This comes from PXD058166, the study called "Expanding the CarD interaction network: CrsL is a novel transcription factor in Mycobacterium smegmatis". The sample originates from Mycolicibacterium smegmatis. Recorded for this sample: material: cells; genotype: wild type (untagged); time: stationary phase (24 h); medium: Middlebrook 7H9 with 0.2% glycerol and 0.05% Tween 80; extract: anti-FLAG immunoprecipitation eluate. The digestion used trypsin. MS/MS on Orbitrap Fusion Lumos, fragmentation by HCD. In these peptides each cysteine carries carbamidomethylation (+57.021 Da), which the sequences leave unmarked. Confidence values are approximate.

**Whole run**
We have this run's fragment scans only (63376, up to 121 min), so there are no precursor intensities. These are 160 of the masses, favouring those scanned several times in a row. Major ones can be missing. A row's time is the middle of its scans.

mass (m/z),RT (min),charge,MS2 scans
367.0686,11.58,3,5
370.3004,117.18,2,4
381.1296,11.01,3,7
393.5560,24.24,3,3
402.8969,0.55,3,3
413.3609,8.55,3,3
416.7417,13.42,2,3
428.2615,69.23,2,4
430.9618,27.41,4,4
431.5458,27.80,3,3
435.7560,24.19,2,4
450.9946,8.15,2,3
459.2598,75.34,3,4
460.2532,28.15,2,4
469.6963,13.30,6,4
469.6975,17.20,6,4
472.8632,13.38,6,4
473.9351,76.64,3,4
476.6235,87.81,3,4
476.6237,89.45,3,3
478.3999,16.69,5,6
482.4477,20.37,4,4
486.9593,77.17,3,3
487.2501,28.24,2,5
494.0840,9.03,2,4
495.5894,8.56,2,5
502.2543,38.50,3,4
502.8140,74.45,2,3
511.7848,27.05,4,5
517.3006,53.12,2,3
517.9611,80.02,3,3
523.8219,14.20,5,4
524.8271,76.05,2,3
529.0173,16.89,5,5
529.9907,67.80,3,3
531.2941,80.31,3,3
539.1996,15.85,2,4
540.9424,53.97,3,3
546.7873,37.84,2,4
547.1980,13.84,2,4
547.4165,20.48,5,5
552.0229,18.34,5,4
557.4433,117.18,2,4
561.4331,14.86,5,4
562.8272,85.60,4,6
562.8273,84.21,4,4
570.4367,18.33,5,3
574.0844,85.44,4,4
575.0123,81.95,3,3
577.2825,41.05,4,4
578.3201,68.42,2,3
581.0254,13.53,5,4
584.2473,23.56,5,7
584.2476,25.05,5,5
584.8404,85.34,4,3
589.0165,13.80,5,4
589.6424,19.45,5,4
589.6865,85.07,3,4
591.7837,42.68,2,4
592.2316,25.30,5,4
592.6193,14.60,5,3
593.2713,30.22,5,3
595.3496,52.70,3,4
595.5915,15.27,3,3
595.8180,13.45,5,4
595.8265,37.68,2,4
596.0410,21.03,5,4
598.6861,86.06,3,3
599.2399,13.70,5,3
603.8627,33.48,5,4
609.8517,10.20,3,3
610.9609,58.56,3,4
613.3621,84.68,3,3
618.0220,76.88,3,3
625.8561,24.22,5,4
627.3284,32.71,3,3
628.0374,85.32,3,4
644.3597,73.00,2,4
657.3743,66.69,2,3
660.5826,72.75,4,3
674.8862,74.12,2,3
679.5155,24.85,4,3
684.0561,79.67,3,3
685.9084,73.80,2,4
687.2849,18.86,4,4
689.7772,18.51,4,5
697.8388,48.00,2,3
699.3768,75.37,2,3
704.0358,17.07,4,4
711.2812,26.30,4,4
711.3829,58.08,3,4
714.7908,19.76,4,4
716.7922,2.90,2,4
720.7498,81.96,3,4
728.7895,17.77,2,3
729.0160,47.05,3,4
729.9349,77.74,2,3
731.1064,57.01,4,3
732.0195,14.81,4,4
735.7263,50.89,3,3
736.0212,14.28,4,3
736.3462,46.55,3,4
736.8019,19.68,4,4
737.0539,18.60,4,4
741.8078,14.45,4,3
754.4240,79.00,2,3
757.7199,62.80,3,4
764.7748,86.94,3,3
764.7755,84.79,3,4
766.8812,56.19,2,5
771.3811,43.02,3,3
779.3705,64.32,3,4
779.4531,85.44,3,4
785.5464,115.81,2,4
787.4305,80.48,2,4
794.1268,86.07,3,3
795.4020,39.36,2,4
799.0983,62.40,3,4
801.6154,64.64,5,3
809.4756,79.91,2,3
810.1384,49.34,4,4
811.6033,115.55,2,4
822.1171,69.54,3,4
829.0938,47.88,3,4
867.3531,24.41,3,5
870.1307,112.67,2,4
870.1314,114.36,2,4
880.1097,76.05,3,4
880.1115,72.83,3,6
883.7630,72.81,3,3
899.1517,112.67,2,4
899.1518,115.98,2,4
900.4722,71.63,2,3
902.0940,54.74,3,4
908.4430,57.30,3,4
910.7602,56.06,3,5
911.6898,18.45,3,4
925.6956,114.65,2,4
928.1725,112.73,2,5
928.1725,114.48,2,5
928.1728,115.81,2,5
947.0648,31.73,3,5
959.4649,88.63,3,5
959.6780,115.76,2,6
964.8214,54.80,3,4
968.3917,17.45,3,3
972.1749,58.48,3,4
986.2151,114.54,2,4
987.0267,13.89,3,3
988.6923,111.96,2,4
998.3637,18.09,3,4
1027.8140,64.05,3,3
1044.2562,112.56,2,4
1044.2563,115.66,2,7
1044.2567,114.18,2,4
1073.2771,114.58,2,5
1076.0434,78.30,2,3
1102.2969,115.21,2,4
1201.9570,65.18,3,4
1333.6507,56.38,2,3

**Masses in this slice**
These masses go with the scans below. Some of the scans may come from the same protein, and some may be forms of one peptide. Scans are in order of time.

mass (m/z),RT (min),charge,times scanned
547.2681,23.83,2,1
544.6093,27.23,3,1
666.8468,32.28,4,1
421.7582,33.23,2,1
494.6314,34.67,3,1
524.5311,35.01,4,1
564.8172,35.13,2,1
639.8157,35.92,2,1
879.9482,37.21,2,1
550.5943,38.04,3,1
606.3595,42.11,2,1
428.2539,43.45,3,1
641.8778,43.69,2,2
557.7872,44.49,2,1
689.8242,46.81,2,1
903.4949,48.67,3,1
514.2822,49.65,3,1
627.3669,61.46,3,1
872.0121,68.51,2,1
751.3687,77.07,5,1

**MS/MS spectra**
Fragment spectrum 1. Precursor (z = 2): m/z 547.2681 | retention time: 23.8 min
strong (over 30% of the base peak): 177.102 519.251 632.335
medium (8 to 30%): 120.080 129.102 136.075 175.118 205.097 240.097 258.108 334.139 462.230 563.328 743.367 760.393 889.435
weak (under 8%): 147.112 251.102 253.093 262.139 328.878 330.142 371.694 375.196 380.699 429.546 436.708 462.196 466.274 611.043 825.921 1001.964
Assignment: GFEQIGSAER (confidence 99%)
Protein: Xaa-Pro dipeptidyl-peptidase C-terminal domain-containing protein (MSMEI_5144, I7FRY2)
Matched peaks: 175.118 y1; 375.196 y3; 462.230 y4; 519.251 y5; 632.335 y6; 760.393 y7; 380.699 y7 2+; 889.435 y8; 205.097 b2; 334.139 b3; 462.196 b4; 743.367 y7-NH3; 371.694 y7-H2O 2+; 436.708 y8-NH3 2+; 177.102 a2; 240.097 int. EQ-H2O; 258.108 int. EQ; 120.080 imm(F)

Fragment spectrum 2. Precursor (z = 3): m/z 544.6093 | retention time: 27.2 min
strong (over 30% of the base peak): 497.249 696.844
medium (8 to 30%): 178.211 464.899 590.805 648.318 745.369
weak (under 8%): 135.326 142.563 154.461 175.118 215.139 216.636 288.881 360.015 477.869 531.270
Assignment: AAPPDAAGSISFDTRR (confidence 90%)
Protein: Xaa-Pro dipeptidyl-peptidase C-terminal domain-containing protein (MSMEI_5144, I7FRY2)
Matched peaks: 175.118 y1; 216.636 y3 2+; 590.805 y11 2+; 648.318 y12 2+; 696.844 y13 2+; 464.899 y13 3+; 745.369 y14 2+; 497.249 y14 3+

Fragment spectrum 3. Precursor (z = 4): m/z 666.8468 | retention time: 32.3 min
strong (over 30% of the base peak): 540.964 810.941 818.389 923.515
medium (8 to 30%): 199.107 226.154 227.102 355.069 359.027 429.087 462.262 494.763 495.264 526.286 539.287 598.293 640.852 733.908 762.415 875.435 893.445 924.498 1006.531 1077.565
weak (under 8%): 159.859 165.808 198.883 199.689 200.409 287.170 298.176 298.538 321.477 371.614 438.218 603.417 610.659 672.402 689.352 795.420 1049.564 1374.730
Assignment: TPVEVYEPEPGSVTVRHDVPVTTR (confidence 99%)
Protein: Xaa-Pro dipeptidyl-peptidase C-terminal domain-containing protein (MSMEI_5144, I7FRY2)
Matched peaks: 287.170 y5 2+; 672.402 y6; 924.498 y8; 640.852 y11 2+; 733.908 y13 2+; 762.415 y14 2+; 810.941 y15 2+; 540.964 y15 3+; 199.107 b2; 298.176 b3; 526.286 b5; 689.352 b6; 818.389 b7; 227.102 int. EP
Further peaks fit a co-eluting peptide: SRPQEPPTLAPSVEVAPKP [z=3] - 598.293 b5; 893.445 b8; 923.515 y9; 1006.531 b9; 1077.565 b10

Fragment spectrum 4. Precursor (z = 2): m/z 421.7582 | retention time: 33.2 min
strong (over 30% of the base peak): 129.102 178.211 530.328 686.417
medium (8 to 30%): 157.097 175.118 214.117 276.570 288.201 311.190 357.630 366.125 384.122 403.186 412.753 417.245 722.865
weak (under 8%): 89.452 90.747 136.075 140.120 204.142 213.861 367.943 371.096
Assignment: GVGVIELR (confidence 99%)
Protein: Putative ligase MSMEG_5435/MSMEI_5285 (MSMEG_5435, A0R3D6)
Matched peaks: 175.118 y1; 288.201 y2; 417.245 y3; 530.328 y4; 686.417 y6; 157.097 b2; 214.117 b3; 129.102 a2; 412.753 precursor-H2O 2+

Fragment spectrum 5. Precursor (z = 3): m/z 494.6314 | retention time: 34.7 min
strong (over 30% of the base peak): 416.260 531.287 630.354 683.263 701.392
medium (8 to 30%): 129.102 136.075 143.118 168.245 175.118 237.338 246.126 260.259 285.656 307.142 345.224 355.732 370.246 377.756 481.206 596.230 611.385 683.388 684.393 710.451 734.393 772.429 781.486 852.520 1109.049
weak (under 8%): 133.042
Assignment: AKAAVIGVAAVDAGLR (confidence 98%)
Protein: DUF5652 domain-containing protein (MSMEI_1160, I7G386)
Matched peaks: 175.118 y1; 345.224 y3; 416.260 y4; 531.287 y5; 630.354 y6; 701.392 y7; 772.429 y8; 611.385 b7; 710.451 b8; 355.732 b8 2+; 781.486 b9; 852.520 b10; 370.246 int. KAAV

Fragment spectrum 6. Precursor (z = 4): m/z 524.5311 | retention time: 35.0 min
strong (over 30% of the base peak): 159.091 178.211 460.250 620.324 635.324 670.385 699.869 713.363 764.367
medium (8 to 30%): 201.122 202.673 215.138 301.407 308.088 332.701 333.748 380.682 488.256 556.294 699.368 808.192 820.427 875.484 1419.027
Assignment: DRVVAVRDEAQWPLPSTR (confidence 60%)
Protein: Xaa-Pro dipeptidyl-peptidase C-terminal domain-containing protein (MSMEI_5144, I7FRY2), if the peptide is right
Matched peaks: 460.250 y4; 670.385 y6; 556.294 b10 2+; 620.324 b11 2+; 713.363 b12 2+; 159.091 imm(W)

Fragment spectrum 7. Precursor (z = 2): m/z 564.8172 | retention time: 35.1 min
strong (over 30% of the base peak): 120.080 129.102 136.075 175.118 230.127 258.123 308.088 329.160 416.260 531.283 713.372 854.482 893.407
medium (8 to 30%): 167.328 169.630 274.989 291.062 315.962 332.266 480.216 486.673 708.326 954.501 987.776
Assignment: AWALRDLAGR (confidence 99%)
Protein: DUF5652 domain-containing protein (MSMEI_1160, I7G386)
Matched peaks: 175.118 y1; 416.260 y4; 531.283 y5; 258.123 b2; 329.160 b3; 713.372 b6; 854.482 y8-NH3; 230.127 a2

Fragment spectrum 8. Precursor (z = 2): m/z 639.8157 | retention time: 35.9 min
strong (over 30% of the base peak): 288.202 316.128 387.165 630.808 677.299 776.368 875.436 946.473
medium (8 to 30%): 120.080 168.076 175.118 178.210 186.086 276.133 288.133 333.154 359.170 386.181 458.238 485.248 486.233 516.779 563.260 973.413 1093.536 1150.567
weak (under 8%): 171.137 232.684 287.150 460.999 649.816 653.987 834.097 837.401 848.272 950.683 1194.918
Assignment: QGFAVVNCDLR (confidence 99%)
Protein: Xaa-Pro dipeptidyl-peptidase C-terminal domain-containing protein (MSMEI_5144, I7FRY2)
Matched peaks: 175.118 y1; 288.202 y2; 563.260 y4; 677.299 y5; 776.368 y6; 875.436 y7; 946.473 y8; 1093.536 y9; 1150.567 y10; 186.086 b2; 333.154 b3; 168.076 b2-H2O; 316.128 b3-NH3; 386.181 b4-H2O; 387.165 b4-NH3; 485.248 b5-H2O; 486.233 b5-NH3; 973.413 b9-H2O; 630.808 precursor-H2O 2+; 276.133 int. GFA; 120.080 imm(F)

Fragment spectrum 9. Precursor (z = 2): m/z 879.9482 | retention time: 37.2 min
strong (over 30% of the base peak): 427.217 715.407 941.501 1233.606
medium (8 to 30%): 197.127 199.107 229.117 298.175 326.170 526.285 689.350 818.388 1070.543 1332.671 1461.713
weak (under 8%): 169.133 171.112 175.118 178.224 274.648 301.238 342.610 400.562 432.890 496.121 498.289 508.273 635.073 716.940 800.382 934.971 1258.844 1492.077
Against scan 3, this peptide measures about 905.48 Da lighter. The peaks in common include scan 3's b2, b3, b5, b6 and b7.
Assignment: TPVEVYEPEPGSVTVR (confidence 99%)
Protein: Xaa-Pro dipeptidyl-peptidase C-terminal domain-containing protein (MSMEI_5144, I7FRY2)
Matched peaks: 175.118 y1; 715.407 y7; 941.501 y9; 1070.543 y10; 1233.606 y11; 1332.671 y12; 1461.713 y13; 199.107 b2; 298.175 b3; 427.217 b4; 526.285 b5; 689.350 b6; 818.388 b7; 508.273 b5-H2O; 800.382 b7-H2O; 171.112 a2; 498.289 a5; 169.133 int. PV-CO; 197.127 int. PV; 229.117 int. VE; 326.170 int. PVE

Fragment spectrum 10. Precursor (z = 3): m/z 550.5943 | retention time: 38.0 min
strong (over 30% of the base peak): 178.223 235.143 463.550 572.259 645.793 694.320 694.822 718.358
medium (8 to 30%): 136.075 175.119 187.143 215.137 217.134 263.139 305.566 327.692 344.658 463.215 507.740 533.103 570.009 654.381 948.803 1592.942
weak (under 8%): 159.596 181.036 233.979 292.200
Assignment: YVPFEGSYGFGRDR (confidence 90%)
Protein: Xaa-Pro dipeptidyl-peptidase C-terminal domain-containing protein (MSMEI_5144, I7FRY2)
Matched peaks: 175.119 y1; 507.740 y9 2+; 572.259 y10 2+; 645.793 y11 2+; 694.320 y12 2+; 463.215 y12 3+; 263.139 b2; 235.143 a2; 136.075 imm(Y); 463.550 y12 3+ M+1; 694.822 y12 2+ M+1

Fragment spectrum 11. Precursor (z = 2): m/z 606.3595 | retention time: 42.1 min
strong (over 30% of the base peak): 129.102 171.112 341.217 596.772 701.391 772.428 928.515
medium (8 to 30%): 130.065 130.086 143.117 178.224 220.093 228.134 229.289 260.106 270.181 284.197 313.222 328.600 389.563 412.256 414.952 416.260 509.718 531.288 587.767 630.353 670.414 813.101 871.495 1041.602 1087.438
Compared with scan 5, the neutral mass is about 270.17 Da lighter. Shared peaks include scan 5's y4, y5, y6, y7 and y8. Shifted by that mass: that scan's b7 to 341.217 (b4 here).
Assignment: AVIGVAAVDAGLR (confidence 99%)
Protein: DUF5652 domain-containing protein (MSMEI_1160, I7G386)
Matched peaks: 416.260 y4; 531.288 y5; 630.353 y6; 701.391 y7; 772.428 y8; 871.495 y9; 928.515 y10; 1041.602 y11; 171.112 b2; 284.197 b3; 341.217 b4; 143.117 a2; 313.222 a4; 228.134 int. GVA; 270.181 int. VIG

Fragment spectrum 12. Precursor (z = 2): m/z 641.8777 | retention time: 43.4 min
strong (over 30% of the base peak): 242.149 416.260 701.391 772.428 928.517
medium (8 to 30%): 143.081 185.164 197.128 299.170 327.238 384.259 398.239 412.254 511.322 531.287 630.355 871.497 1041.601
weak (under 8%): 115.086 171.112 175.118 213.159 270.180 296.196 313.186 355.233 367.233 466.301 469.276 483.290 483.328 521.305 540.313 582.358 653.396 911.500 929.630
Relative to scan 11, this peptide measures about 71.04 Da heavier. The peaks in common include scan 11's y4, y5, y6, y7, y8, y9, y10 and y11. Moved by the same mass: scan 11's b2 to 242.149 (b3 here), b3 to 355.233 (b4 here), b4 to 412.254 (b5 here).
Assignment: AAVIGVAAVDAGLR (confidence 99%)
Protein: DUF5652 domain-containing protein (MSMEI_1160, I7G386)
Matched peaks: 175.118 y1; 416.260 y4; 531.287 y5; 630.355 y6; 701.391 y7; 772.428 y8; 871.497 y9; 928.517 y10; 1041.601 y11; 521.305 y11 2+; 143.081 b2; 242.149 b3; 355.233 b4; 412.254 b5; 511.322 b6; 582.358 b7; 653.396 b8; 115.086 a2; 327.238 a4; 384.259 a5; 483.328 a6; 171.112 int. AV; 185.164 int. VI-CO; 213.159 int. VI; 270.180 int. VIG; 299.170 int. GVAA

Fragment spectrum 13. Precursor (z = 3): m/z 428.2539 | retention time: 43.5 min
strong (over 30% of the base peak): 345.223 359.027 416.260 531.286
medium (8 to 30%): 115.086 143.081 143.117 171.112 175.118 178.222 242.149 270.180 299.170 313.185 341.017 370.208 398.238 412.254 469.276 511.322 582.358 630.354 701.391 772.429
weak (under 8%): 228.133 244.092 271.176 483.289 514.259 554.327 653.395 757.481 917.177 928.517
The same neutral mass as scan 12, at another charge and at about the same time. Recurring here: scan 12's b8, y1, y4, y5, y6, y7, y8 and y10.
Assignment: AAVIGVAAVDAGLR (confidence 99%)
Protein: DUF5652 domain-containing protein (MSMEI_1160, I7G386)
Matched peaks: 175.118 y1; 345.223 y3; 416.260 y4; 531.286 y5; 630.354 y6; 701.391 y7; 772.429 y8; 928.517 y10; 143.081 b2; 242.149 b3; 412.254 b5; 511.322 b6; 582.358 b7; 653.395 b8; 271.176 y2-NH3; 514.259 y5-NH3; 115.086 a2; 143.117 int. AV-CO; 171.112 int. AV; 228.133 int. GVA; 244.092 int. DAG; 270.180 int. VIG; 299.170 int. GVAA

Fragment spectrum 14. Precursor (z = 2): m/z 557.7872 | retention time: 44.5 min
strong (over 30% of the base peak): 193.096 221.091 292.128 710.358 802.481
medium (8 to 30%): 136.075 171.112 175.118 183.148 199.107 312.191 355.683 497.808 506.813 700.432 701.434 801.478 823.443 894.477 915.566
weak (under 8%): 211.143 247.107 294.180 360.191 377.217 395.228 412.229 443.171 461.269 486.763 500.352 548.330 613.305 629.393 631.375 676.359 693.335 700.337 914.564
Assignment: GYALPFQYR (confidence 99%)
Protein: Xaa-Pro dipeptidyl-peptidase C-terminal domain-containing protein (MSMEI_5144, I7FRY2)
Matched peaks: 175.118 y1; 613.305 y4; 710.358 y5; 355.683 y5 2+; 823.443 y6; 412.229 y6 2+; 894.477 y7; 221.091 b2; 292.128 b3; 693.335 y5-NH3; 193.096 a2; 183.148 int. LP-CO; 211.143 int. LP; 136.075 imm(Y)
Further peaks fit a co-eluting peptide: TPLTAEVLLR [z=2] - 199.107 b2; 312.191 b3; 500.352 y4; 629.393 y5; 700.432 y6; 801.478 y7; 914.564 y8

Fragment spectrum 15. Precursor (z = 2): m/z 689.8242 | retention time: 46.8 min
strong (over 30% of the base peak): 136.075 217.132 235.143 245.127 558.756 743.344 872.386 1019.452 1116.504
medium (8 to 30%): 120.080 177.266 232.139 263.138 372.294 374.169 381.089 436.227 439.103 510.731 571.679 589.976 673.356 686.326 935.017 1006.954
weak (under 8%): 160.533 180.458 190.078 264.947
Assignment: YVPFEGSYGFGR (confidence 99%)
Protein: Xaa-Pro dipeptidyl-peptidase C-terminal domain-containing protein (MSMEI_5144, I7FRY2)
Matched peaks: 232.139 y2; 436.227 y4; 686.326 y6; 743.344 y7; 872.386 y8; 1019.452 y9; 1116.504 y10; 558.756 y10 2+; 263.138 b2; 245.127 b2-H2O; 235.143 a2; 374.169 int. PFE; 120.080 imm(F); 136.075 imm(Y)

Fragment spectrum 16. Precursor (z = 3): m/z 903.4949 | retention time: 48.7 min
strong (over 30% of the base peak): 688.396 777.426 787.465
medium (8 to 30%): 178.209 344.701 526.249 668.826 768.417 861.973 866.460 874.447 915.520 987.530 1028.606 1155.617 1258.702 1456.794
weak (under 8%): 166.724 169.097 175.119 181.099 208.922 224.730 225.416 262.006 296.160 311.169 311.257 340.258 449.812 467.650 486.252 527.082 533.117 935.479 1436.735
Assignment: LKEDSTTVLPAPPTTELQVPTTTLR (confidence 90%)
Protein: DUF7937 domain-containing protein (MSMEG_1189, A0QRP3)
Matched peaks: 175.119 y1; 688.396 y6; 344.701 y6 2+; 787.465 y7; 915.520 y8; 1028.606 y9; 1258.702 y11; 1456.794 y13; 777.426 y14 2+; 486.252 b4; 874.447 b8; 987.530 b9; 1155.617 b11; 768.417 y14-H2O 2+; 169.097 int. PA; 296.160 int. PPT; 526.249 int. PPTTE

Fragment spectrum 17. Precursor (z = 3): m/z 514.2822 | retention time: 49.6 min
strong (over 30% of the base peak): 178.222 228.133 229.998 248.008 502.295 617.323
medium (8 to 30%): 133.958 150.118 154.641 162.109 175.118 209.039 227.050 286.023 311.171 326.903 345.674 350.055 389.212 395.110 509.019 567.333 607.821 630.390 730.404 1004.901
Assignment: no peptide assigned

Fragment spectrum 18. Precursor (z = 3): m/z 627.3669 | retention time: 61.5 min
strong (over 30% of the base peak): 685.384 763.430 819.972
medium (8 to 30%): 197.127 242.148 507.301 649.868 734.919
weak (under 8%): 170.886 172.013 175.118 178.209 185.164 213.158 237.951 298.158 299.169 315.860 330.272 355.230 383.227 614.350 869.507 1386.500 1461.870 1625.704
Compared with scan 12, the neutral mass is about 597.34 Da heavier. The peaks in common include scan 12's b3, b4 and y1. Shifted by that mass, divided by the ion's charge: that scan's y11 2+ to 819.972 (y16 2+ here).
Assignment: AAVIGVAAVDAGLRAWALR (confidence 99%)
Protein: DUF5652 domain-containing protein (MSMEI_1160, I7G386)
Matched peaks: 175.118 y1; 507.301 y9 2+; 614.350 y11 2+; 649.868 y12 2+; 685.384 y13 2+; 734.919 y14 2+; 763.430 y15 2+; 819.972 y16 2+; 869.507 y17 2+; 242.148 b3; 355.230 b4; 185.164 int. VI-CO; 213.158 int. VI; 299.169 int. GVAA

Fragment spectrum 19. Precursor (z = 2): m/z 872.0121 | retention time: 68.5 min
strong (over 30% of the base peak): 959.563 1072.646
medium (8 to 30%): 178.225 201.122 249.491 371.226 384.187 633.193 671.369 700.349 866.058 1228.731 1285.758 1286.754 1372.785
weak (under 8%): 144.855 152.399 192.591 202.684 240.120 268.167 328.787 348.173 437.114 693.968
Assignment: GLVTSGGVLPALYLVAGR (confidence 90%)
Protein: DUF5652 domain-containing protein (MSMEI_1160, I7G386)
Matched peaks: 959.563 y9; 1072.646 y10; 1228.731 y12; 1285.758 y13; 1372.785 y14; 371.226 b4; 671.369 b8; 201.122 int. VT; 1286.754 y13 M+1

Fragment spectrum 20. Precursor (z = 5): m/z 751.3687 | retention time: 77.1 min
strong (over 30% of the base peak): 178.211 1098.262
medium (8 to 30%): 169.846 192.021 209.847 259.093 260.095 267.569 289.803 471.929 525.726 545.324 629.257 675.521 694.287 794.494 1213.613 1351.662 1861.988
Assignment: unidentified

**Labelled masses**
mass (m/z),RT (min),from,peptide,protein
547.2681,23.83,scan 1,GFEQIGSAER,Xaa-Pro dipeptidyl-peptidase C-terminal domain-containing protein (I7FRY2)
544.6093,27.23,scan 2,AAPPDAAGSISFDTRR,Xaa-Pro dipeptidyl-peptidase C-terminal domain-containing protein (I7FRY2)
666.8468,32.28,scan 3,TPVEVYEPEPGSVTVRHDVPVTTR,Xaa-Pro dipeptidyl-peptidase C-terminal domain-containing protein (I7FRY2)
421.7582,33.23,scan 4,GVGVIELR,MSMEG_5435
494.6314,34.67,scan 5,AKAAVIGVAAVDAGLR,DUF5652 domain-containing protein (I7G386)
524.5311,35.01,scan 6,DRVVAVRDEAQWPLPSTR (uncertain),"Xaa-Pro dipeptidyl-peptidase C-terminal domain-containing protein (I7FRY2), if the peptide is right"
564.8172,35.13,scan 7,AWALRDLAGR,DUF5652 domain-containing protein (I7G386)
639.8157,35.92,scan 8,QGFAVVNCDLR,Xaa-Pro dipeptidyl-peptidase C-terminal domain-containing protein (I7FRY2)
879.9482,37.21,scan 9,TPVEVYEPEPGSVTVR,Xaa-Pro dipeptidyl-peptidase C-terminal domain-containing protein (I7FRY2)
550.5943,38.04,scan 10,YVPFEGSYGFGRDR,Xaa-Pro dipeptidyl-peptidase C-terminal domain-containing protein (I7FRY2)
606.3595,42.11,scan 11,AVIGVAAVDAGLR,DUF5652 domain-containing protein (I7G386)
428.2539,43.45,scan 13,AAVIGVAAVDAGLR,DUF5652 domain-containing protein (I7G386)
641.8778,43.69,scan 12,AAVIGVAAVDAGLR,DUF5652 domain-containing protein (I7G386)
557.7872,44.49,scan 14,GYALPFQYR,Xaa-Pro dipeptidyl-peptidase C-terminal domain-containing protein (I7FRY2)
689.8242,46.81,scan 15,YVPFEGSYGFGR,Xaa-Pro dipeptidyl-peptidase C-terminal domain-containing protein (I7FRY2)
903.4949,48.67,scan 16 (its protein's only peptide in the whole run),LKEDSTTVLPAPPTTELQVPTTTLR,DUF7937 domain-containing protein (A0QRP3) (rests on one peptide)
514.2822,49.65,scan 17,unlabelled,-
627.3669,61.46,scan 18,AAVIGVAAVDAGLRAWALR,DUF5652 domain-containing protein (I7G386)
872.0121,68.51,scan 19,GLVTSGGVLPALYLVAGR,DUF5652 domain-containing protein (I7G386)
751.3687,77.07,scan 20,unlabelled,-

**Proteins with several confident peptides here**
- Scans 1, 2, 3, 8, 9, 10, 14 and 15: 8 peptides of Xaa-Pro dipeptidyl-peptidase C-terminal domain-containing protein (MSMEI_5144, I7FRY2). These scans cover residues 33-56, 97-105, 132-142, 293-302, 382-397 and 443-456 of its 567 residues. Scan 6 may belong here too.
- Scans 5, 7, 11, 12, 13, 18 and 19: 6 peptides of DUF5652 domain-containing protein (MSMEI_1160, I7G386). These scans cover residues 12-37 and 54-71 of its 73 residues.